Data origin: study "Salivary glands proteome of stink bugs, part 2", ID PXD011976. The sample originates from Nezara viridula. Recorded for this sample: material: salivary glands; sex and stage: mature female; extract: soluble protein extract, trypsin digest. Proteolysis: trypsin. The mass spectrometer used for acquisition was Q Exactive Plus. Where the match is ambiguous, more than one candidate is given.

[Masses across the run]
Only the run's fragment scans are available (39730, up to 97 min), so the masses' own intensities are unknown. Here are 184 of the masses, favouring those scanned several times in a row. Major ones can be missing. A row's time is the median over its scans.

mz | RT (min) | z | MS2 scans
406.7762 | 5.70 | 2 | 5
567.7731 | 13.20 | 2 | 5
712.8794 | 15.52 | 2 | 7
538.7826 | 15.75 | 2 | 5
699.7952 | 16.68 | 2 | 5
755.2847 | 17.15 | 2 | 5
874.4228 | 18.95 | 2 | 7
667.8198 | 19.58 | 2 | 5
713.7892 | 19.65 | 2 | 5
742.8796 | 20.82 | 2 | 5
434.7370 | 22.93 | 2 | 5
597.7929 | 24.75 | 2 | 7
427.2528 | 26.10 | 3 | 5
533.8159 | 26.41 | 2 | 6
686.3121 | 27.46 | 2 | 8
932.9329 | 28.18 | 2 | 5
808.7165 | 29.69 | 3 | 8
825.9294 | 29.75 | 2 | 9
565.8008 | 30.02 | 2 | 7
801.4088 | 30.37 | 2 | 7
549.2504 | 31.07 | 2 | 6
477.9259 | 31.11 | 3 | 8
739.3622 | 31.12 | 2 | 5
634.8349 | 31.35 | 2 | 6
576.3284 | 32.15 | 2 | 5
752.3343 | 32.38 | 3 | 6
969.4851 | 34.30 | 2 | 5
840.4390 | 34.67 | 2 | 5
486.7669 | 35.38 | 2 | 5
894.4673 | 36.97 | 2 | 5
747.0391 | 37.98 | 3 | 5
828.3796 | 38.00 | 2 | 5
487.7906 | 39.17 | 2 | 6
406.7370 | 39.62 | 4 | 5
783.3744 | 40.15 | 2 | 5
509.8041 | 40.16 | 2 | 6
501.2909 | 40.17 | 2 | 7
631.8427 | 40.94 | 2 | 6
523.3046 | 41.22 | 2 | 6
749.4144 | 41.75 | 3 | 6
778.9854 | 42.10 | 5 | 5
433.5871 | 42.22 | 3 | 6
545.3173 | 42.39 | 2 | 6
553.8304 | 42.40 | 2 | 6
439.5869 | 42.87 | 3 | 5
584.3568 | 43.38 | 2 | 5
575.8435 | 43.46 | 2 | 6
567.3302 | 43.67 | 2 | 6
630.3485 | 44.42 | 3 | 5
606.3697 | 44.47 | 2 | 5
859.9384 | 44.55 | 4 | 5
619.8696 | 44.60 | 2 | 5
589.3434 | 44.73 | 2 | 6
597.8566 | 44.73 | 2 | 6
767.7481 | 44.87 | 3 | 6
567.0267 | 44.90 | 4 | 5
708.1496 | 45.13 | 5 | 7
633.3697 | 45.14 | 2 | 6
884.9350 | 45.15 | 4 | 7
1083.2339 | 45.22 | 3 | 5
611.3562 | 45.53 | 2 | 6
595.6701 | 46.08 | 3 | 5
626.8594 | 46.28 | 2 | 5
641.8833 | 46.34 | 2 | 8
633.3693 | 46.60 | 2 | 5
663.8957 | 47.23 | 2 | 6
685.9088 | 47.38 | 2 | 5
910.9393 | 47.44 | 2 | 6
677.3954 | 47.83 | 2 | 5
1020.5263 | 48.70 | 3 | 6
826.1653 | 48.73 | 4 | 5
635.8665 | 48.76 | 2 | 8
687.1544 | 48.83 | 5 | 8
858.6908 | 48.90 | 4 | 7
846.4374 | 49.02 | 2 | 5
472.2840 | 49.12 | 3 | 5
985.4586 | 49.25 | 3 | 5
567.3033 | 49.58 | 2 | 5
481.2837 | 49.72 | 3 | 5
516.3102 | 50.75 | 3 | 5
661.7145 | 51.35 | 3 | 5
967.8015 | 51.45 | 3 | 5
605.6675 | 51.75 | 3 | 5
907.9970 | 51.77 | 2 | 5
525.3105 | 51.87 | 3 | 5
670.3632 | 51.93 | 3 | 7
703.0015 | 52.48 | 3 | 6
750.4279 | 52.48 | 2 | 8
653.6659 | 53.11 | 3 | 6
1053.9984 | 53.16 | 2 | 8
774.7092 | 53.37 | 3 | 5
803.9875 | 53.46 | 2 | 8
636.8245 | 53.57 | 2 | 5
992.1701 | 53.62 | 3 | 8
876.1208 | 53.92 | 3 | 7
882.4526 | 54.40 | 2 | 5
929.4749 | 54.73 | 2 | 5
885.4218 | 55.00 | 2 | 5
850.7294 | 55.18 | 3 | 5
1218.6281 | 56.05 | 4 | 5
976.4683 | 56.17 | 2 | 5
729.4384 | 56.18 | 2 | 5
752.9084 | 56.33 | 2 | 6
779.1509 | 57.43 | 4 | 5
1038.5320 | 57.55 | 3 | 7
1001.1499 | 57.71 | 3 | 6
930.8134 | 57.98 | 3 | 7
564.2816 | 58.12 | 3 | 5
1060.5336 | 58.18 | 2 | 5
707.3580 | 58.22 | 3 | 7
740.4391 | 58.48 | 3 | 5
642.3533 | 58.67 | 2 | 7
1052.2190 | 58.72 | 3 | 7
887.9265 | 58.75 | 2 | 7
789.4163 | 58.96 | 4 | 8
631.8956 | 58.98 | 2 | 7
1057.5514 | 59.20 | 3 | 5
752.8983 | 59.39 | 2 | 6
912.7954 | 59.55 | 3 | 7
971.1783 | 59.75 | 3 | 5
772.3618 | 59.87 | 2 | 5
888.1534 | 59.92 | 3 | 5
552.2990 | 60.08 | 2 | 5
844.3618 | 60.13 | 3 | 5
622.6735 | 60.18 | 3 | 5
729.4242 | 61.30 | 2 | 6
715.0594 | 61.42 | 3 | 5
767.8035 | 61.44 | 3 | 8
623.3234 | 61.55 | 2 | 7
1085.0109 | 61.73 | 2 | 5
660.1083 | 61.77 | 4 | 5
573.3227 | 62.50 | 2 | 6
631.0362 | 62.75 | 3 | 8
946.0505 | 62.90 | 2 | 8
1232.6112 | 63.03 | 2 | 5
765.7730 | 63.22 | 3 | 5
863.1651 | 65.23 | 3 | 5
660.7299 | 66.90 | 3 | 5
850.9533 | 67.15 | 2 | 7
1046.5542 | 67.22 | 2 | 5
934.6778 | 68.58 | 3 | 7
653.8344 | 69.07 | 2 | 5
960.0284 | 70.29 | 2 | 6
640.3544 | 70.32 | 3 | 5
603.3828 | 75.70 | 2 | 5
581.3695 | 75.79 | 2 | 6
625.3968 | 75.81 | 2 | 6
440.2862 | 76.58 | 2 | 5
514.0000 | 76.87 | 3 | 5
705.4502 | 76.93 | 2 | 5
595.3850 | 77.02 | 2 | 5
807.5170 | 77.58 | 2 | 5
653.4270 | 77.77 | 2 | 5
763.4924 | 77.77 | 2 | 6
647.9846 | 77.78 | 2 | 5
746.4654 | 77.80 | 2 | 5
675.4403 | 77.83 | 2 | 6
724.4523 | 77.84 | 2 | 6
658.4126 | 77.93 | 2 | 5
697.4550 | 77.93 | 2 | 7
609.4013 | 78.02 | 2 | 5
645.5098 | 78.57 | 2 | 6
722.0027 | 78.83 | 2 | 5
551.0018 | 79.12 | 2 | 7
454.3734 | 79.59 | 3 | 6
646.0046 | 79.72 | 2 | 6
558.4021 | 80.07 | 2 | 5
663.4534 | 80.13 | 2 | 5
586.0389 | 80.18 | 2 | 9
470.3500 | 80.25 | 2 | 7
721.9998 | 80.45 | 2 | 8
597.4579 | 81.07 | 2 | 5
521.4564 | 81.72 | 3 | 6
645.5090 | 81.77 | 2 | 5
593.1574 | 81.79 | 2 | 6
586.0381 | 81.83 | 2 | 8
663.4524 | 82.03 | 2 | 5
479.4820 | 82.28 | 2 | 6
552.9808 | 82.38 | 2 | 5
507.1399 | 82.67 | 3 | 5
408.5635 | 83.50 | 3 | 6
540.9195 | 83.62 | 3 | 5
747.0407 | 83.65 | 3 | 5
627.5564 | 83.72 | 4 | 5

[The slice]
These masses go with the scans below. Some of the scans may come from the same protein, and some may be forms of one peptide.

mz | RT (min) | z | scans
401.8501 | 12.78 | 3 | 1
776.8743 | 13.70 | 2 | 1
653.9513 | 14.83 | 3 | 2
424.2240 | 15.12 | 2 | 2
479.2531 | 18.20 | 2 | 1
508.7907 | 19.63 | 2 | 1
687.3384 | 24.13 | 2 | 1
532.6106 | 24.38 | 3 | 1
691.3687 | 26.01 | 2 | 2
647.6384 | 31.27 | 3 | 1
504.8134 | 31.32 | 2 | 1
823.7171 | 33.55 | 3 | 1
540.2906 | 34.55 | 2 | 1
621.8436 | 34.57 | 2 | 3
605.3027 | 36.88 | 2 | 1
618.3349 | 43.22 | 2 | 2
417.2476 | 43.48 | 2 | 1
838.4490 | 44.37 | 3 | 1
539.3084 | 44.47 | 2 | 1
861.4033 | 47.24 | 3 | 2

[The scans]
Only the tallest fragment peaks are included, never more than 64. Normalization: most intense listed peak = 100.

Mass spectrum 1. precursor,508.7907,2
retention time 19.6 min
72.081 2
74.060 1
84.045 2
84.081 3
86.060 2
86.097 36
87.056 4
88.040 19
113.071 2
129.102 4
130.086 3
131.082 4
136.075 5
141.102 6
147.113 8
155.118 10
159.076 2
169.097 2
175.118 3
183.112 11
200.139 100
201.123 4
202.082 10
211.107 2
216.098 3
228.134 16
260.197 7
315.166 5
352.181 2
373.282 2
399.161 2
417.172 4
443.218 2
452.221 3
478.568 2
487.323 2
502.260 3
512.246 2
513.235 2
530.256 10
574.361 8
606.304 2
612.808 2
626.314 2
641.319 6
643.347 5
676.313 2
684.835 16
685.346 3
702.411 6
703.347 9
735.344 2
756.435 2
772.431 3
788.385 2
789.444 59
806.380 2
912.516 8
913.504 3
Best hit: NISQSNIIK
Confidence: confident
Source protein: Uncharacterized protein (NEZAVI_LOCUS5994, A0A9P0MLB3)
Ion assignments: Q-NH3 immonium (84.045) | K-NH3 immonium (84.081) | L/I immonium (86.097) | a_1+ (87.056) | y_1-H2O+ (129.102) | y_1-NH3+ (130.086) | y_1+ (147.113) | IS-H2O internal (183.112) | a_2+ (200.139) | IS internal (201.123) | SN internal (202.082) | b_2-NH3+ (211.107) | SQ internal (216.098) | b_2+ (228.134) | y_2+ (260.197) | b_3+ (315.166) | y_3+ (373.282) | SQSN internal (417.172) | y_4+ (487.323) | a_5+ (502.260) | b_5-H2O+ (512.246) | b_5+ (530.256) | y_6+ (702.411) | y_7+ (789.444)

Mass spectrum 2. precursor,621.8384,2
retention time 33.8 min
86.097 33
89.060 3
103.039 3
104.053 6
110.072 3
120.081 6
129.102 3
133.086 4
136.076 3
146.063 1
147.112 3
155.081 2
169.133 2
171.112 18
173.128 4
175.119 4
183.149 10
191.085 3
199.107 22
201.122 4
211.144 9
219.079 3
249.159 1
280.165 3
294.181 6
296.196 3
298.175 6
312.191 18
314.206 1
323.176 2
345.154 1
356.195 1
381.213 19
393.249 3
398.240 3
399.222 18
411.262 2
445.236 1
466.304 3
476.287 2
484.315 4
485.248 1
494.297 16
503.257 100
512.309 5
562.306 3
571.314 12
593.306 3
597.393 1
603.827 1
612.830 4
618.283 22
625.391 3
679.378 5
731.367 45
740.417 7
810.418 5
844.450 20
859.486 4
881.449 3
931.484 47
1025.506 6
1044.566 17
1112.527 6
Best hit: TPLSIIDPSSGR
Confidence: confident
Source protein: Uncharacterized protein (NEZAVI_LOCUS5994, A0A9P0MLB3)
Ion assignments: L/I immonium (86.097) | a_2+ (171.112) | LS-CO internal (173.128) | y_1+ (175.119) | PL-CO internal (183.149) | b_2+ (199.107) | LS internal (201.122) | PL internal (211.144) | PLS-H2O internal (280.165) | b_3-H2O+ (294.181) | LSI-H2O internal (296.196) | PLS internal (298.175) | b_3+ (312.191) | LSI internal (314.206) | b_4-H2O+ (381.213) | b_4+ (399.222) | PLSI internal (411.262) | a_5+ (484.315) | y_5-H2O+ (485.248) | b_5-H2O+ (494.297) | y_5+ (503.257) | b_5+ (512.309) | y_11-H2O++ (562.306) | y_11++ (571.314) | a_6+ (597.393) | p-H2O++ (612.830) | y_6+ (618.283) | b_6+ (625.391) | y_7+ (731.367) | b_7+ (740.417) | y_8+ (844.450) | y_9+ (931.484) | y_10+ (1044.566)

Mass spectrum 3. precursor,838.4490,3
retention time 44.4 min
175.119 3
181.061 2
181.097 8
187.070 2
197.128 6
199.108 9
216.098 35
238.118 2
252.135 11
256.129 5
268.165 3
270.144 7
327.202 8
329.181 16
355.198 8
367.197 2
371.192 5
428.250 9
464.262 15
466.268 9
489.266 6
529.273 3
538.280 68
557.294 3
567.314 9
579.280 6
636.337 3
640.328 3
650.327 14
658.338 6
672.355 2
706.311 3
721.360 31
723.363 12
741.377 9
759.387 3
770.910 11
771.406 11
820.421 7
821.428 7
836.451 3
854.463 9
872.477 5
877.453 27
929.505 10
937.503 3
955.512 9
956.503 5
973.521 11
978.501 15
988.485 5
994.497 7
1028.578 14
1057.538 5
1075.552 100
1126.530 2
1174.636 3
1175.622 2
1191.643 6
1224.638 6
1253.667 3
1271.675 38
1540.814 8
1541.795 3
Best hit: SQIVETTITPTAPVPTGVAADFAAR
Confidence: confident
Source protein: Uncharacterized protein (NEZAVI_LOCUS5994, A0A9P0MLB3)
Ion assignments: y_1+ (175.119) | TP-H2O internal (181.097) | AD internal (187.070) | PV internal (197.128) | TP internal (199.108) | b_2+ (216.098) | PTG-H2O internal (238.118) | PTA-H2O internal (252.135) | PTG internal (256.129) | APV internal (268.165) | PTA internal (270.144) | b_3+ (329.181) | VPTG internal (355.198) | PTAP internal (367.197) | TPTA internal (371.192) | b_4+ (428.250) | y_4+ (464.262) | PTAPV internal (466.268) | y_11-H2O++ (529.273) | y_11++ (538.280) | b_5+ (557.294) | y_13++ (636.337) | b_6-H2O+ (640.328) | y_6+ (650.327) | b_6+ (658.338) | y_7+ (721.360) | b_7-H2O+ (741.377) | b_7+ (759.387) | y_16++ (770.910) | y_16++ isotope (771.406) | y_17++ (821.428) | b_8-H2O+ (854.463) | b_8+ (872.477) | y_9+ (877.453) | b_9-H2O+ (955.512) | b_9-NH3+ (956.503) | b_9+ (973.521) | y_10+ (978.501) | y_11-H2O+ (1057.538) | y_11+ (1075.552) | b_12-H2O+ (1224.638) | y_13-H2O+ (1253.667) | y_13+ (1271.675) | y_16+ (1540.814)

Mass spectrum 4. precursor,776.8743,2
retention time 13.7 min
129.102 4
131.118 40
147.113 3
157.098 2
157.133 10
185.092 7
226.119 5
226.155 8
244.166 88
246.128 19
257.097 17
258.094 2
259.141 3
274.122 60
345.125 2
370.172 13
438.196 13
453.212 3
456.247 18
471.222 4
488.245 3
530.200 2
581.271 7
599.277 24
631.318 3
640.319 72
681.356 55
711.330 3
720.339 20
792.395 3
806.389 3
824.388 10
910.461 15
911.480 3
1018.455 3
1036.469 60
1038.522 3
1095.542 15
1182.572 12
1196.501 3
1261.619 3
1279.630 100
Best hit: IC[Carbamidomethyl]PSGQTQPQPDPK
Confidence: confident
Source protein: Uncharacterized protein (NEZAVI_LOCUS5994, A0A9P0MLB3)
Ion assignments: y_1-H2O+ (129.102) | y_1+ (147.113) | PS-CO internal (157.098) | PS internal (185.092) | QP internal (226.119) | y_2-H2O+ (226.155) | y_2+ (244.166) | a_2+ (246.128) | b_2+ (274.122) | C[Carbamidomethyl]PS internal (345.125) | PSGQ internal (370.172) | PQPD internal (438.196) | y_4+ (456.247) | PSGQT internal (471.222) | PSGQTQ internal (599.277) | y_12-H2O++ (631.318) | y_12++ (640.319) | y_6+ (681.356) | y_13-H2O++ (711.330) | y_13++ (720.339) | y_7-NH3+ (792.395) | y_8+ (910.461) | y_9+ (1038.522) | y_10+ (1095.542) | y_11+ (1182.572) | y_12-H2O+ (1261.619) | y_12+ (1279.630)

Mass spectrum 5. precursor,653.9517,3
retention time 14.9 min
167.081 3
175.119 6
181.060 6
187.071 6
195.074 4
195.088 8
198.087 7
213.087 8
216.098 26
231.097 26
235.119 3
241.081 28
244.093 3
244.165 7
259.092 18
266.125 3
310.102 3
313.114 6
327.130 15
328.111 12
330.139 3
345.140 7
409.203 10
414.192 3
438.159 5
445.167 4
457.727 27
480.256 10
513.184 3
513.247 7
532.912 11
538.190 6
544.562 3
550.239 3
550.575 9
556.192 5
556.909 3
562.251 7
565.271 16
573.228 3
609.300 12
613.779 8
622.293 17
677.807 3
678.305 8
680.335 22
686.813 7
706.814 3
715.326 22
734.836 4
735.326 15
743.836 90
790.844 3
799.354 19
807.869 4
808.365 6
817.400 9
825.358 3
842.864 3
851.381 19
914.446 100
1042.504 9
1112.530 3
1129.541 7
Best hit: EESQGGENSQPHAEASFR
Confidence: confident
Source protein: Uncharacterized protein (NEZAVI_LOCUS5994, A0A9P0MLB3)
Ion assignments: y_1+ (175.119) | GE internal (187.071) | SQ-H2O internal (198.087) | SQ internal (216.098) | a_2+ (231.097) | PH internal (235.119) | b_2-H2O+ (241.081) | EN internal (244.093) | b_2+ (259.092) | ESQ-H2O internal (327.130) | b_3-H2O+ (328.111) | NSQ internal (330.139) | ESQ internal (345.140) | y_7++ (409.203) | y_8++ (457.727) | y_4+ (480.256) | y_9-NH3++ (513.247) | y_10++ (565.271) | y_5+ (609.300) | y_11-NH3++ (613.779) | y_11++ (622.293) | y_12-H2O++ (677.807) | y_12-NH3++ (678.305) | y_6+ (680.335) | y_12++ (686.813) | y_13-NH3++ (706.814) | y_13++ (715.326) | y_14-H2O++ (734.836) | y_14-NH3++ (735.326) | y_14++ (743.836) | y_15-NH3++ (799.354) | y_15++ (807.869) | y_15++ isotope (808.365) | y_7+ (817.400) | y_16-NH3++ (842.864) | y_16++ (851.381) | y_8+ (914.446) | y_9+ (1042.504) | y_10+ (1129.541)

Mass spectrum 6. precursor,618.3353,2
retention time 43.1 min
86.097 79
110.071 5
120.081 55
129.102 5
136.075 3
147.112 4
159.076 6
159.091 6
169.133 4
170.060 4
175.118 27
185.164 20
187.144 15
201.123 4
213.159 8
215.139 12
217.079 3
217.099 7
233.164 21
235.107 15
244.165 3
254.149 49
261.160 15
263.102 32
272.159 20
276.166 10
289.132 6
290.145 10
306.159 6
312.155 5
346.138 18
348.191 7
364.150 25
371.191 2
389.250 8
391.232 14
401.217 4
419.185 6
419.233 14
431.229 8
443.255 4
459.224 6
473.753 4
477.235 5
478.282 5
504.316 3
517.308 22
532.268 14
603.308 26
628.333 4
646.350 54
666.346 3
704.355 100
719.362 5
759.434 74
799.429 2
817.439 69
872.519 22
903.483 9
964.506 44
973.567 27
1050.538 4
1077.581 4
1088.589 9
Best hit: FDTLLEQITR
Confidence: confident
Source protein: Uncharacterized protein (NEZAVI_LOCUS5994, A0A9P0MLB3)
Ion assignments: L/I immonium (86.097) | F immonium (120.081) | y_1+ (175.118) | TL-CO internal (187.144) | TL internal (215.139) | a_2+ (235.107) | b_2+ (263.102) | y_2+ (276.166) | b_3-H2O+ (346.138) | b_3+ (364.150) | LEQ internal (371.191) | y_3+ (389.250) | b_4-H2O+ (459.224) | b_4+ (477.235) | y_8-H2O++ (478.282) | y_4+ (517.308) | y_5+ (646.350) | b_6+ (719.362) | y_6+ (759.434) | y_7+ (872.519) | y_8+ (973.567) | y_9+ (1088.589)

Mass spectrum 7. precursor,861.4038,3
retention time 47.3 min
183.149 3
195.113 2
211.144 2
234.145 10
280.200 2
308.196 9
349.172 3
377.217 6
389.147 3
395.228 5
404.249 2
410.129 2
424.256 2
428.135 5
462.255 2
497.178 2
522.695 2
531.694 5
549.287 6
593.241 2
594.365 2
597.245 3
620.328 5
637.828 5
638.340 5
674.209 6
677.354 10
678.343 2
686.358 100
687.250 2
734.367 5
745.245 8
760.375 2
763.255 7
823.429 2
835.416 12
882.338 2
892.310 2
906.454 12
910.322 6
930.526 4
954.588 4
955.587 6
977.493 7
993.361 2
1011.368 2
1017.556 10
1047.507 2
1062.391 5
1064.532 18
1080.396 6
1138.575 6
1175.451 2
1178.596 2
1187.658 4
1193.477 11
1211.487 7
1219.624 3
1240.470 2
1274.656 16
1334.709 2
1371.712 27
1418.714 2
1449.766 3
Best hit: EGGSDMDAFTSLPPISAATNASLDSK
Confidence: confident
Source protein: Uncharacterized protein (NEZAVI_LOCUS5994, A0A9P0MLB3)
Ion assignments: LP-CO internal (183.149) | PP internal (195.113) | LP internal (211.144) | y_2+ (234.145) | LPP internal (308.196) | y_3+ (349.172) | SLPP internal (395.228) | b_5-H2O+ (428.135) | y_4+ (462.255) | y_5+ (549.287) | y_6+ (620.328) | y_13++ (637.828) | b_7-H2O+ (674.209) | y_14-H2O++ (677.354) | y_14++ (686.358) | y_7+ (734.367) | b_8-H2O+ (745.245) | b_8+ (763.255) | y_8+ (835.416) | b_9-H2O+ (892.310) | y_9+ (906.454) | b_9+ (910.322) | y_10+ (977.493) | b_10-H2O+ (993.361) | b_10+ (1011.368) | y_11+ (1064.532) | b_11-H2O+ (1080.396) | b_12-H2O+ (1193.477) | b_12+ (1211.487) | y_13+ (1274.656) | y_14+ (1371.712)
Probably mixed in: LC[Carbamidomethyl]DFGISGQLVDSIAK (2+, m/z 861.94): b_3+ (389.147) | b_5+ (593.241) | y_9+ (930.526) | y_10+ (1017.556) | y_12+ (1187.658) | y_14+ (1449.766)

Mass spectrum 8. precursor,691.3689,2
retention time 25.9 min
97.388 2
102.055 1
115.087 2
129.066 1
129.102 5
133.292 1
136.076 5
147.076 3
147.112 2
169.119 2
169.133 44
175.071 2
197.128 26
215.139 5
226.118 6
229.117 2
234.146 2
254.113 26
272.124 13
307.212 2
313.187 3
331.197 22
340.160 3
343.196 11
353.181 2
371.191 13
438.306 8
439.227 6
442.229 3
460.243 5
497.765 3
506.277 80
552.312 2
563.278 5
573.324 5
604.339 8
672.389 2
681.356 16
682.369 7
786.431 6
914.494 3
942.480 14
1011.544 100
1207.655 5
Best hit: SSPVPQNVLEPSK
Confidence: confident
Source protein: Uncharacterized protein (NEZAVI_LOCUS5994, A0A9P0MLB3)
Ion assignments: E immonium (102.055) | y_1-H2O+ (129.102) | a_2+ (147.076) | y_1+ (147.112) | PV-CO internal (169.133) | b_2+ (175.071) | PV internal (197.128) | PQ internal (226.118) | y_2+ (234.146) | b_3-H2O+ (254.113) | b_3+ (272.124) | y_3-H2O+ (313.187) | y_3+ (331.197) | PQN internal (340.160) | a_4+ (343.196) | b_4-H2O+ (353.181) | b_4+ (371.191) | VPQN internal (439.227) | y_4-H2O+ (442.229) | y_4+ (460.243) | y_9-NH3++ (497.765) | y_9++ (506.277) | PQNVL internal (552.312) | y_5+ (573.324) | y_11++ (604.339) | y_6+ (672.389) | PQNVLE internal (681.356) | p-H2O++ (682.369) | y_7+ (786.431) | y_8+ (914.494) | y_9+ (1011.544) | y_11+ (1207.655)

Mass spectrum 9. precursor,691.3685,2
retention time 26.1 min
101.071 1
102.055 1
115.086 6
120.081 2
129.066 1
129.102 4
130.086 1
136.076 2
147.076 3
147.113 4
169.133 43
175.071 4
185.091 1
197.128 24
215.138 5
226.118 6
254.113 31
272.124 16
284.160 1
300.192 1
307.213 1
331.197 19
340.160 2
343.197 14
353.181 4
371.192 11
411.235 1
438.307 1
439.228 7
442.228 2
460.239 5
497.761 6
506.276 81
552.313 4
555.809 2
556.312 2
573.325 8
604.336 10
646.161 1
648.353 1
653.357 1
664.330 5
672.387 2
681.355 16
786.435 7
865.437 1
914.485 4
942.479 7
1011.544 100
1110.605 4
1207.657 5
Same precursor as scan 8 and at about the same time. Recurring here: scan 8's y_5+, y_6+, y_7+, y_8+, y_9+, y_9++, y_11+ and y_11++.
Best hit: SSPVPQNVLEPSK
Confidence: confident
Source protein: Uncharacterized protein (NEZAVI_LOCUS5994, A0A9P0MLB3)
Ion assignments: Q immonium (101.071) | E immonium (102.055) | y_1-H2O+ (129.102) | y_1-NH3+ (130.086) | a_2+ (147.076) | y_1+ (147.113) | PV-CO internal (169.133) | b_2+ (175.071) | SP internal (185.091) | PV internal (197.128) | PQ internal (226.118) | b_3-H2O+ (254.113) | b_3+ (272.124) | SPV internal (284.160) | y_3+ (331.197) | PQN internal (340.160) | a_4+ (343.197) | b_4-H2O+ (353.181) | b_4+ (371.192) | VPQN internal (439.228) | y_4-H2O+ (442.228) | y_4+ (460.239) | y_9-NH3++ (497.761) | y_9++ (506.276) | PQNVL internal (552.313) | y_10++ (555.809) | y_10++ isotope (556.312) | y_5+ (573.325) | y_11++ (604.336) | y_6+ (672.387) | PQNVLE internal (681.355) | y_7+ (786.435) | y_8+ (914.485) | y_9+ (1011.544) | y_10+ (1110.605) | y_11+ (1207.657)

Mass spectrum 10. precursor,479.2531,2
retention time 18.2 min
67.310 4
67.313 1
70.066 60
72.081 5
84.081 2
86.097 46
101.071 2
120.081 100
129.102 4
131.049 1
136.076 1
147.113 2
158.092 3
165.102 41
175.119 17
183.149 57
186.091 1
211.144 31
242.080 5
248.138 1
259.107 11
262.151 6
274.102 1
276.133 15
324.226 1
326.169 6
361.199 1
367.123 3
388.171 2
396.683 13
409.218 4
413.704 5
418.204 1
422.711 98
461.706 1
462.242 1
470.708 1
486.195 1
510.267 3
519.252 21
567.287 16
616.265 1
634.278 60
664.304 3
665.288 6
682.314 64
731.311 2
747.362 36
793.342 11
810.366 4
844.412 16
Best hit: LPIDTQDR
Confidence: confident
Source protein: Uncharacterized protein (NEZAVI_LOCUS5994, A0A9P0MLB3)
Ion assignments: P immonium (70.066) | L/I immonium (86.097) | Q immonium (101.071) | y_1-NH3+ (158.092) | y_1+ (175.119) | a_2+ (183.149) | b_2+ (211.144) | b_3+ (324.226) | PID internal (326.169) | y_7-H2O++ (413.704) | y_3+ (418.204) | y_7++ (422.711) | y_4+ (519.252) | y_5-H2O+ (616.265) | y_5+ (634.278) | y_6+ (747.362) | y_7+ (844.412)

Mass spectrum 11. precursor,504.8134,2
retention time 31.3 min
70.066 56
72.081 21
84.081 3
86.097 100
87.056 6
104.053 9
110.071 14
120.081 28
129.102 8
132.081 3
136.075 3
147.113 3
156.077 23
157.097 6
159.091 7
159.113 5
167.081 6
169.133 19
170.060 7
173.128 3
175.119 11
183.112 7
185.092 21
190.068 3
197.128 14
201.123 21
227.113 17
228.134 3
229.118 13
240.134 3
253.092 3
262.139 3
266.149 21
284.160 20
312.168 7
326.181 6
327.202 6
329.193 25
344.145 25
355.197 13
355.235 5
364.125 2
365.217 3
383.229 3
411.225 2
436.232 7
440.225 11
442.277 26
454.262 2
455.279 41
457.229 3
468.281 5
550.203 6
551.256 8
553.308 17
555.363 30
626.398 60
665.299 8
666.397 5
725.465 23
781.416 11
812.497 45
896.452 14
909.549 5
Best hit: VPSVAILPGR
Confidence: confident
Source protein: Uncharacterized protein (NEZAVI_LOCUS5994, A0A9P0MLB3)
Ion assignments: P immonium (70.066) | V immonium (72.081) | L/I immonium (86.097) | PS-CO internal (157.097) | PS-H2O internal (167.081) | a_2+ (169.133) | y_1+ (175.119) | PS internal (185.092) | b_2+ (197.128) | b_3-H2O+ (266.149) | b_3+ (284.160) | y_3-NH3+ (312.168) | y_3+ (329.193) | PSVA internal (355.197) | a_4+ (355.235) | b_4-H2O+ (365.217) | b_4+ (383.229) | y_4+ (442.277) | b_5+ (454.262) | y_9++ (455.279) | PSVAI internal (468.281) | y_5+ (555.363) | y_6+ (626.398) | y_7+ (725.465) | y_8+ (812.497) | y_9+ (909.549)
Probably mixed in: IDDILNVAH (2+, m/z 505.27): y_1+ (156.077) | y_2+ (227.113) | b_2+ (229.118) | y_3+ (326.181) | b_3+ (344.145) | y_4+ (440.225) | b_4+ (457.229) | y_5+ (553.308) | y_6+ (666.397) | y_7+ (781.416) | y_8+ (896.452)

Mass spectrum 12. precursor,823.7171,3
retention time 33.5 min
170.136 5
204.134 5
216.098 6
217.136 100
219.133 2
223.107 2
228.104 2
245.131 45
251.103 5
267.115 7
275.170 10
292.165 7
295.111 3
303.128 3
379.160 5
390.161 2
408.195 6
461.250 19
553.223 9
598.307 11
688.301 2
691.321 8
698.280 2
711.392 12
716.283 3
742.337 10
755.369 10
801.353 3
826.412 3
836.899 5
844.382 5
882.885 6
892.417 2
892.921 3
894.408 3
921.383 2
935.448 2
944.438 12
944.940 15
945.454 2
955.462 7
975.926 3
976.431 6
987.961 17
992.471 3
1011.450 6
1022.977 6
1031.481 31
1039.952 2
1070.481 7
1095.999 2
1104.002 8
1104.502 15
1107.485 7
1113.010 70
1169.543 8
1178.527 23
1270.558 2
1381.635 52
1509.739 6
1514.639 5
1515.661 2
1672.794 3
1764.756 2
Best hit: IMYSSSQYKPDVDEDLHWAGK
Confidence: confident
Source protein: Uncharacterized protein (NEZAVI_LOCUS5994, A0A9P0MLB3)
Ion assignments: y_2+ (204.134) | SQ internal (216.098) | a_2+ (217.136) | YS-CO internal (223.107) | b_2+ (245.131) | YS internal (251.103) | MY-CO internal (267.115) | y_3+ (275.170) | YK internal (292.165) | MY internal (295.111) | SSQ internal (303.128) | SQY internal (379.160) | SSSQ internal (390.161) | b_3+ (408.195) | y_4+ (461.250) | y_5+ (598.307) | y_12++ (691.321) | y_6+ (711.392) | y_19+++ (742.337) | y_13++ (755.369) | y_7+ (826.412) | y_14++ (836.899) | y_15-NH3++ (892.417) | y_15-NH3++ isotope (892.921) | y_16-H2O++ (935.448) | y_16++ (944.438) | y_16++ isotope (944.940) | y_8+ (955.462) | y_17++ (987.961) | y_18++ (1031.481) | y_9+ (1070.481) | y_19-H2O++ (1104.002) | y_19-NH3++ (1104.502) | y_19++ (1113.010) | y_20++ (1178.527) | y_12+ (1381.635) | y_13+ (1509.739) | y_14+ (1672.794)

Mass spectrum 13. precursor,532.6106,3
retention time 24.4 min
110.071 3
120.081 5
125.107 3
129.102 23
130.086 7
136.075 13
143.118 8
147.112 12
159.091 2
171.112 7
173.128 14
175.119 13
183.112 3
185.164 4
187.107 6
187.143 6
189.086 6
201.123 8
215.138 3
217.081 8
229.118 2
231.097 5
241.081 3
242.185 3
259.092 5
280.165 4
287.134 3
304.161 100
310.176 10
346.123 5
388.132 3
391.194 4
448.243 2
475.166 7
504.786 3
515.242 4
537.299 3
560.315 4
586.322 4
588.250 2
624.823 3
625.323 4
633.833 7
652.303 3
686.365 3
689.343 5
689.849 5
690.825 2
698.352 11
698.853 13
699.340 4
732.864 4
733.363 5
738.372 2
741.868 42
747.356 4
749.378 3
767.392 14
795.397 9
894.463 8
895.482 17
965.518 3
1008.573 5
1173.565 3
Best hit: LSEEEIKTENLYK
Confidence: confident
Source protein: Uncharacterized protein (NEZAVI_LOCUS5994, A0A9P0MLB3)
Ion assignments: y_1-H2O+ (129.102) | y_1-NH3+ (130.086) | Y immonium (136.075) | y_1+ (147.112) | a_2+ (173.128) | b_2-H2O+ (183.112) | SE-CO internal (189.086) | b_2+ (201.123) | SE internal (217.081) | TE internal (231.097) | EE-H2O internal (241.081) | IK internal (242.185) | EE internal (259.092) | y_2+ (310.176) | SEE internal (346.123) | EEE internal (388.132) | NLY internal (391.194) | y_7++ (448.243) | SEEE internal (475.166) | y_8++ (504.786) | y_4+ (537.299) | b_5+ (588.250) | y_10-H2O++ (624.823) | y_10-NH3++ (625.323) | y_10++ (633.833) | y_11-H2O++ (689.343) | y_11-H2O++ isotope (689.849) | y_11++ (698.352) | y_11++ isotope (698.853) | y_12-H2O++ (732.864) | y_12-NH3++ (733.363) | y_12++ (741.868) | y_6-H2O+ (749.378) | y_6+ (767.392) | y_7+ (895.482) | y_8+ (1008.573) | b_10+ (1173.565)

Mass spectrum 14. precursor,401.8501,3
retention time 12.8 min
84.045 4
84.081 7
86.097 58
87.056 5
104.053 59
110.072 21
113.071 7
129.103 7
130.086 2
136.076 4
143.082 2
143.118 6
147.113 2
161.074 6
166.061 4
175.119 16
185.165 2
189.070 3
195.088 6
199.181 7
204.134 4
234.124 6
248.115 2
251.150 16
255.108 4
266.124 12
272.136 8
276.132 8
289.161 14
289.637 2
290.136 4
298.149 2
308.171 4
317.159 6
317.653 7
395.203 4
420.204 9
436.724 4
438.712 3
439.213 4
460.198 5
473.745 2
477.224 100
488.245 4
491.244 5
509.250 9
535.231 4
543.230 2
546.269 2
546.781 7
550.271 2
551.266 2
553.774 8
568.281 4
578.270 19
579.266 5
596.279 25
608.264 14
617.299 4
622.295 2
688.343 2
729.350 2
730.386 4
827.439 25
Best hit: LHGSNSMGMNR
Confidence: confident
Source protein: Uncharacterized protein (NEZAVI_LOCUS5994, A0A9P0MLB3)
Ion assignments: L/I immonium (86.097) | N immonium (87.056) | M immonium (104.053) | H immonium (110.072) | MG-CO internal (161.074) | y_1+ (175.119) | MG internal (189.070) | HG internal (195.088) | b_2+ (251.150) | y_2-NH3+ (272.136) | y_2+ (289.161) | b_6-H2O++ (289.637) | b_3+ (308.171) | b_4+ (395.203) | y_3+ (420.204) | y_4-NH3+ (460.198) | y_4+ (477.224) | b_5+ (509.250) | a_6+ (568.281) | b_6-H2O+ (578.270) | b_6+ (596.279) | y_5+ (608.264)

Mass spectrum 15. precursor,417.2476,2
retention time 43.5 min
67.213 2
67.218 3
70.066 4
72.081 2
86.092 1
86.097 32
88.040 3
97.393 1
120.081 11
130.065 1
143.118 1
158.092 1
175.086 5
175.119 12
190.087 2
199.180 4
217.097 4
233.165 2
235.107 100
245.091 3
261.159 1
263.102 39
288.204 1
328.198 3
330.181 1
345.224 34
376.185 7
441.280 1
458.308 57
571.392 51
Best hit: DFLLGLR
Confidence: confident
Source protein: Uncharacterized protein (NEZAVI_LOCUS5994, A0A9P0MLB3)
Ion assignments: L/I immonium (86.097) | a_1+ (88.040) | F immonium (120.081) | y_1-NH3+ (158.092) | y_1+ (175.119) | FL-CO internal (233.165) | a_2+ (235.107) | b_2-H2O+ (245.091) | FL internal (261.159) | b_2+ (263.102) | y_2+ (288.204) | y_3-NH3+ (328.198) | y_3+ (345.224) | b_3+ (376.185) | y_4-NH3+ (441.280) | y_4+ (458.308) | y_5+ (571.392)

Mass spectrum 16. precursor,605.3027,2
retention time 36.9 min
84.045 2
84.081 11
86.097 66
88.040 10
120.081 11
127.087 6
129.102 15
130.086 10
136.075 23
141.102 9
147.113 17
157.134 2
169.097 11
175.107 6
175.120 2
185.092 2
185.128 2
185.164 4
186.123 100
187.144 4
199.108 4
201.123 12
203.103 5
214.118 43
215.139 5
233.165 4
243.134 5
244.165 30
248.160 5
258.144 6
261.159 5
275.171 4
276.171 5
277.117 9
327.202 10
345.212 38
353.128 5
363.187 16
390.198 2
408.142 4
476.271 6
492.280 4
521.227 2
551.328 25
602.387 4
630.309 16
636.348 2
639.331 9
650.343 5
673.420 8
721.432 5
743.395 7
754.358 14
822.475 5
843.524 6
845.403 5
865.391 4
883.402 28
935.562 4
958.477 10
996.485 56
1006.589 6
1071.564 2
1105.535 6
Best hit: NVIEDYLSEK
Confidence: confident
Source protein: Uncharacterized protein (NEZAVI_LOCUS5994, A0A9P0MLB3)
Ion assignments: E-H2O immonium (84.045) | K-NH3 immonium (84.081) | L/I immonium (86.097) | D immonium (88.040) | y_1-H2O+ (129.102) | y_1-NH3+ (130.086) | Y immonium (136.075) | y_1+ (147.113) | a_2+ (186.123) | LS internal (201.123) | b_2+ (214.118) | IE-CO internal (215.139) | IE internal (243.134) | y_2-H2O+ (258.144) | b_3+ (327.202) | y_3+ (363.187) | EDY internal (408.142) | y_4+ (476.271) | IEDY internal (521.227) | y_5+ (639.331) | y_6+ (754.358) | y_7-H2O+ (865.391) | y_7+ (883.402) | y_8+ (996.485)
Probably mixed in: TTYGLAAGILTK (2+, m/z 604.85): b_2+ (203.103) | y_2+ (248.160) | y_6+ (602.387) | y_7+ (673.420) | y_9+ (843.524) | y_10+ (1006.589)

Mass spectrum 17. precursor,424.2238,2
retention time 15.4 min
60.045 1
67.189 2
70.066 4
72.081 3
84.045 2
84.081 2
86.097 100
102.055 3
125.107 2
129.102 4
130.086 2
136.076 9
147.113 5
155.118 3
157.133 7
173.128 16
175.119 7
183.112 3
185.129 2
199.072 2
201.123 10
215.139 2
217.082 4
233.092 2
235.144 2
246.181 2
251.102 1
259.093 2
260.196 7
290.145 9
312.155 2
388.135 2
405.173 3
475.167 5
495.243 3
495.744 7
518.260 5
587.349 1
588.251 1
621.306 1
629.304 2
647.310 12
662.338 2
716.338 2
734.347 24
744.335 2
Against scan 13, this peptide measures about 748.38 Da lighter. Shared peaks include that scan's b_2+, b_5+ and y_1+. Shifted by that mass: that scan's y_8+ to 260.196 (y_2+ here).
Best hit: LSEEEIK
Confidence: tentative
Also possible: LSEEELK [doubtful]
Source protein: Uncharacterized protein (NEZAVI_LOCUS5994, A0A9P0MLB3)
Ion assignments (first sequence): S immonium (60.045) | E-H2O immonium (84.045) | K-NH3 immonium (84.081) | L/I immonium (86.097) | E immonium (102.055) | y_1-H2O+ (129.102) | y_1-NH3+ (130.086) | y_1+ (147.113) | a_2+ (173.128) | b_2-H2O+ (183.112) | SE-H2O internal (199.072) | b_2+ (201.123) | SE internal (217.082) | EE internal (259.093) | y_2+ (260.196) | b_3-H2O+ (312.155) | EEE internal (388.135) | SEEE internal (475.167) | b_5+ (588.251) | y_6-H2O+ (716.338)

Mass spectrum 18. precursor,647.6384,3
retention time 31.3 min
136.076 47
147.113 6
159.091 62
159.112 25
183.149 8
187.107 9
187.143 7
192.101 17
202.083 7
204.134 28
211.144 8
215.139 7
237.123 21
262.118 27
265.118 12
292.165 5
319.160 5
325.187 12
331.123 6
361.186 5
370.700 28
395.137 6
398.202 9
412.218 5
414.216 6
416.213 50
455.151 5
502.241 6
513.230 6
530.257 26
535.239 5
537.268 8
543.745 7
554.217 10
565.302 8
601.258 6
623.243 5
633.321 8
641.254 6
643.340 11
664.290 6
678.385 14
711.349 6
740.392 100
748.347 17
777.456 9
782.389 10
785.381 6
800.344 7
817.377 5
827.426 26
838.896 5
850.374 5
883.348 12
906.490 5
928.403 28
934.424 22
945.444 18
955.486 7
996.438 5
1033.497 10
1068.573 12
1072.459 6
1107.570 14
Best hit: YTYKEDQWSPLNPDGK
Confidence: confident
Source protein: Uncharacterized protein (NEZAVI_LOCUS5994, A0A9P0MLB3)
Ion assignments: Y immonium (136.076) | y_1+ (147.113) | W immonium (159.091) | PL-CO internal (183.149) | y_2-NH3+ (187.107) | y_2+ (204.134) | PL internal (211.144) | a_2+ (237.123) | b_2+ (265.118) | YK internal (292.165) | y_3+ (319.160) | PLN internal (325.187) | y_7++ (370.700) | y_4-H2O+ (398.202) | SPLN internal (412.218) | y_8++ (414.216) | y_4+ (416.213) | y_5-NH3+ (513.230) | y_5+ (530.257) | PLNPD internal (537.268) | b_9++ (601.258) | y_6+ (643.340) | y_7+ (740.392) | b_6+ (800.344) | y_8+ (827.426) | y_14++ (838.896) | b_7+ (928.403)
Probably mixed in: FNVWDTAGQEK (2+, m/z 647.81): b_2+ (262.118) | b_3+ (361.186) | y_6+ (633.321) | y_7+ (748.347) | y_8+ (934.424) | y_9+ (1033.497)

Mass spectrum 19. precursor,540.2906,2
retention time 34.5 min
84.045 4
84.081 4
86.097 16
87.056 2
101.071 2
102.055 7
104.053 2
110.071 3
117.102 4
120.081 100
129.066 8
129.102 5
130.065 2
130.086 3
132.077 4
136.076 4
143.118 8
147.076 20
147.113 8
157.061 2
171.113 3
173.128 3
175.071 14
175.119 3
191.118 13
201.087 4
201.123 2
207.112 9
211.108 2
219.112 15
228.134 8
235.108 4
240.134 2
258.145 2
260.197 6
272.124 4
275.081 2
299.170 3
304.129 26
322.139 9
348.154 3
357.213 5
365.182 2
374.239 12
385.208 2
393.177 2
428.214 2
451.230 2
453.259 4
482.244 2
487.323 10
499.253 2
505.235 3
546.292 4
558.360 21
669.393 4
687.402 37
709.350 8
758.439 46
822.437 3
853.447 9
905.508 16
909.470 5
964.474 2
Best hit: SSFAEALNLK
Confidence: confident
Source protein: Uncharacterized protein (NEZAVI_LOCUS5994, A0A9P0MLB3)
Ion assignments: E-H2O immonium (84.045) | K-NH3 immonium (84.081) | L/I immonium (86.097) | N immonium (87.056) | E immonium (102.055) | F immonium (120.081) | y_1-H2O+ (129.102) | y_1-NH3+ (130.086) | a_2+ (147.076) | y_1+ (147.113) | b_2-H2O+ (157.061) | b_2+ (175.071) | FA-CO internal (191.118) | AE internal (201.087) | SF-CO internal (207.112) | FA internal (219.112) | LN internal (228.134) | SF internal (235.108) | y_2+ (260.197) | AEA internal (272.124) | ALN internal (299.170) | b_3-H2O+ (304.129) | b_3+ (322.139) | FAE internal (348.154) | y_3-NH3+ (357.213) | a_4+ (365.182) | y_3+ (374.239) | AEAL internal (385.208) | b_4+ (393.177) | EALN internal (428.214) | y_8++ (453.259) | y_4+ (487.323) | y_5+ (558.360) | y_6-H2O+ (669.393) | y_6+ (687.402) | y_7+ (758.439) | y_8+ (905.508)

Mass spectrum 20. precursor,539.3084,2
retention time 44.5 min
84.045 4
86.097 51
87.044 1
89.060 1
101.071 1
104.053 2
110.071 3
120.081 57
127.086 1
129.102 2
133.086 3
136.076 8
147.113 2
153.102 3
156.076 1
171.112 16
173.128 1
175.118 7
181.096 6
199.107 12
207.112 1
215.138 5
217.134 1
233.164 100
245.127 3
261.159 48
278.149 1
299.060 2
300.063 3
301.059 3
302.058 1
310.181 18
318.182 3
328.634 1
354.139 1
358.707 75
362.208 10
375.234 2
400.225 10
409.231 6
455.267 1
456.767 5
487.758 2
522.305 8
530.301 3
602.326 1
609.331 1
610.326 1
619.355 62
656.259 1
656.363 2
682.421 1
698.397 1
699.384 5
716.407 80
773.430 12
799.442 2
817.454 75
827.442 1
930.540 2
Best hit: FITPPFLSR
Confidence: confident
Source protein: Uncharacterized protein (NEZAVI_LOCUS5994, A0A9P0MLB3)
Ion assignments: L/I immonium (86.097) | F immonium (120.081) | TP-CO internal (171.112) | y_1+ (175.118) | TP-H2O internal (181.096) | TP internal (199.107) | IT internal (215.138) | PF-CO internal (217.134) | a_2+ (233.164) | PF internal (245.127) | b_2+ (261.159) | y_5++ (310.181) | y_6++ (358.707) | b_3+ (362.208) | y_3+ (375.234) | y_7-H2O++ (400.225) | y_7++ (409.231) | PPFL internal (455.267) | y_8-H2O++ (456.767) | y_4+ (522.305) | p-H2O++ (530.301) | y_5-NH3+ (602.326) | y_5+ (619.355) | y_6-H2O+ (698.397) | y_6-NH3+ (699.384) | y_6+ (716.407) | y_7-H2O+ (799.442) | y_7+ (817.454) | y_8+ (930.540)

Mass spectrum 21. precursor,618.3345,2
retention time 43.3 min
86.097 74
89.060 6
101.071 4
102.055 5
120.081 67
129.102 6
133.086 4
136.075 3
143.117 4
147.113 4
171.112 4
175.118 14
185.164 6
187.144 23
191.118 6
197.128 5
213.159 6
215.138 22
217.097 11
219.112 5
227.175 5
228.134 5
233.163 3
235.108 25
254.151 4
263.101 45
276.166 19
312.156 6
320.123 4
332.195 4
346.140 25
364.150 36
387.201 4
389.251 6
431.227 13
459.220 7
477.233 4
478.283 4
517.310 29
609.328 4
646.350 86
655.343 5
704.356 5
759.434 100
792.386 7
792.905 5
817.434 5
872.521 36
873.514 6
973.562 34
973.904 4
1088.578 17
Same precursor as scan 6 and at about the same time. Recurring here: that scan's y_2+, y_3+, y_4+, y_5+, y_6+, y_7+, y_8+ and y_9+.
Best hit: FDTLLEQITR
Confidence: confident
Source protein: Uncharacterized protein (NEZAVI_LOCUS5994, A0A9P0MLB3)
Ion assignments: L/I immonium (86.097) | Q immonium (101.071) | E immonium (102.055) | F immonium (120.081) | y_1+ (175.118) | TL-CO internal (187.144) | TL-H2O internal (197.128) | TL internal (215.138) | LL internal (227.175) | a_2+ (235.108) | b_2+ (263.101) | y_2+ (276.166) | b_3-H2O+ (346.140) | b_3+ (364.150) | y_3+ (389.251) | b_4-H2O+ (459.220) | b_4+ (477.233) | y_8-H2O++ (478.283) | y_4+ (517.310) | p-H2O++ (609.328) | y_5+ (646.350) | y_6+ (759.434) | y_7+ (872.521) | y_8+ (973.562) | y_9+ (1088.578)

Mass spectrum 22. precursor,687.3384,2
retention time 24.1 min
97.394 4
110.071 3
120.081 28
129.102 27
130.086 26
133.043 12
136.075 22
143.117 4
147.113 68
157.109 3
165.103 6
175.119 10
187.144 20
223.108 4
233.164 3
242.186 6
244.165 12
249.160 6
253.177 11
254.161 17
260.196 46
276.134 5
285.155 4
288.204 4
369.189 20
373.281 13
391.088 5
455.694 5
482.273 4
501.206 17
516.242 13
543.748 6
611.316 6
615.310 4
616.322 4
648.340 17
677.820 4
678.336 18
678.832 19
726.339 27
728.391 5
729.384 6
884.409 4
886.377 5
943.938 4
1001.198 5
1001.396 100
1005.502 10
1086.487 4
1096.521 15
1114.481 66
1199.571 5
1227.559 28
Best hit: RPDIEDC[Carbamidomethyl]DIIK
Confidence: confident
Source protein: Uncharacterized protein (NEZAVI_LOCUS5994, A0A9P0MLB3)
Ion assignments: y_1-H2O+ (129.102) | y_1-NH3+ (130.086) | C(cam) immonium (133.043) | y_1+ (147.113) | y_2-H2O+ (242.186) | b_2+ (254.161) | y_2+ (260.196) | b_3+ (369.189) | y_3+ (373.281) | b_4+ (482.273) | b_8++ (501.206) | b_5+ (611.316) | y_5+ (648.340) | p-H2O++ (678.336) | p-NH3++ (678.832) | b_6+ (726.339) | b_7+ (886.377) | b_8+ (1001.396) | y_8+ (1005.502) | a_9+ (1086.487) | b_9+ (1114.481) | y_10-H2O+ (1199.571) | b_10+ (1227.559)

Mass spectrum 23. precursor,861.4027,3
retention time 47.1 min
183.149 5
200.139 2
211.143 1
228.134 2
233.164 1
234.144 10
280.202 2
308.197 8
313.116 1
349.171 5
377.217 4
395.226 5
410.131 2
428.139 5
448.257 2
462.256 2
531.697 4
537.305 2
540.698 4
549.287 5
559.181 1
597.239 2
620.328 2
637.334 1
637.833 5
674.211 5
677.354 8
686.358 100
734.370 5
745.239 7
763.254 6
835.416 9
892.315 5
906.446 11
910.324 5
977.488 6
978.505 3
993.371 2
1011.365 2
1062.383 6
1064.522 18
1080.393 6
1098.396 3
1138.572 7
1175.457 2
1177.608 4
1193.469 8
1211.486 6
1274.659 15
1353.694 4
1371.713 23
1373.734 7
The same precursor as scan 7 and at about the same time. Recurring here: that scan's y_8+, y_9+, y_10+, y_11+, y_13+, y_13++, y_14+ and y_14++.
Best hit: EGGSDMDAFTSLPPISAATNASLDSK
Confidence: confident
Source protein: Uncharacterized protein (NEZAVI_LOCUS5994, A0A9P0MLB3)
Ion assignments: LP-CO internal (183.149) | LP internal (211.143) | y_2+ (234.144) | LPP internal (308.197) | b_4-H2O+ (313.116) | y_3+ (349.171) | SLPP internal (395.226) | b_5-H2O+ (428.139) | y_4+ (462.256) | PPISAA internal (537.305) | y_5+ (549.287) | b_6-H2O+ (559.181) | y_6+ (620.328) | y_13++ (637.833) | b_7-H2O+ (674.211) | y_14-H2O++ (677.354) | y_14++ (686.358) | y_7+ (734.370) | b_8-H2O+ (745.239) | b_8+ (763.254) | y_8+ (835.416) | b_9-H2O+ (892.315) | y_9+ (906.446) | b_9+ (910.324) | y_10+ (977.488) | b_10-H2O+ (993.371) | b_10+ (1011.365) | y_11+ (1064.522) | b_11-H2O+ (1080.393) | b_11+ (1098.396) | y_12+ (1177.608) | b_12-H2O+ (1193.469) | b_12+ (1211.486) | y_13+ (1274.659) | y_14-H2O+ (1353.694) | y_14+ (1371.713)

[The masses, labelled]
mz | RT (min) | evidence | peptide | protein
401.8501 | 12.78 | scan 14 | LHGSNSMGMNR | Uncharacterized protein (A0A9P0MLB3)
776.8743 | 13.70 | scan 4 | IC[Carbamidomethyl]PSGQTQPQPDPK | Uncharacterized protein (A0A9P0MLB3)
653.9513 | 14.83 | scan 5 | EESQGGENSQPHAEASFR | Uncharacterized protein (A0A9P0MLB3)
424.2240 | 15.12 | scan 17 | LSEEEIK (I or L uncertain) | Uncharacterized protein (A0A9P0MLB3)
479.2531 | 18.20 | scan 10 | LPIDTQDR | Uncharacterized protein (A0A9P0MLB3)
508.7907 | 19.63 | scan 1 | NISQSNIIK | Uncharacterized protein (A0A9P0MLB3)
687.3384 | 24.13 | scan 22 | RPDIEDC[Carbamidomethyl]DIIK | Uncharacterized protein (A0A9P0MLB3)
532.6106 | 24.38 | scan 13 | LSEEEIKTENLYK | Uncharacterized protein (A0A9P0MLB3)
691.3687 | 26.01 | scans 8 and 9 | SSPVPQNVLEPSK | Uncharacterized protein (A0A9P0MLB3)
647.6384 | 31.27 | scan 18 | YTYKEDQWSPLNPDGK | Uncharacterized protein (A0A9P0MLB3)
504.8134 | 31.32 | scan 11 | VPSVAILPGR | Uncharacterized protein (A0A9P0MLB3)
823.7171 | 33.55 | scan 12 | IMYSSSQYKPDVDEDLHWAGK | Uncharacterized protein (A0A9P0MLB3)
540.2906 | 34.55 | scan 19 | SSFAEALNLK | Uncharacterized protein (A0A9P0MLB3)
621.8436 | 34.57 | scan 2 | TPLSIIDPSSGR | Uncharacterized protein (A0A9P0MLB3)
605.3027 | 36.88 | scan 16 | NVIEDYLSEK | Uncharacterized protein (A0A9P0MLB3)
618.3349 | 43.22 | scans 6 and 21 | FDTLLEQITR | Uncharacterized protein (A0A9P0MLB3)
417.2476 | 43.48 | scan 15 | DFLLGLR | Uncharacterized protein (A0A9P0MLB3)
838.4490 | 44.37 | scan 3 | SQIVETTITPTAPVPTGVAADFAAR | Uncharacterized protein (A0A9P0MLB3)
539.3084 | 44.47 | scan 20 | FITPPFLSR | Uncharacterized protein (A0A9P0MLB3)
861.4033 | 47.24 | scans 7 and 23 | EGGSDMDAFTSLPPISAATNASLDSK | Uncharacterized protein (A0A9P0MLB3)

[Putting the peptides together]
- Scans 1, 2, 3, 4, 5, 6, 7, 8, 9, 10, 11, 12, 13, 14, 15, 16, 17, 18, 19, 20, 21, 22 and 23: 20 peptides of Uncharacterized protein (NEZAVI_LOCUS5994, A0A9P0MLB3). These scans cover residues 29-42, 261-307, 428-437, 439-451, 477-495, 581-606, 749-764, 770-776, 784-794, 812-822, 826-834, 869-889, 903-915, 929-946 and 985-1002 of its 1734 residues.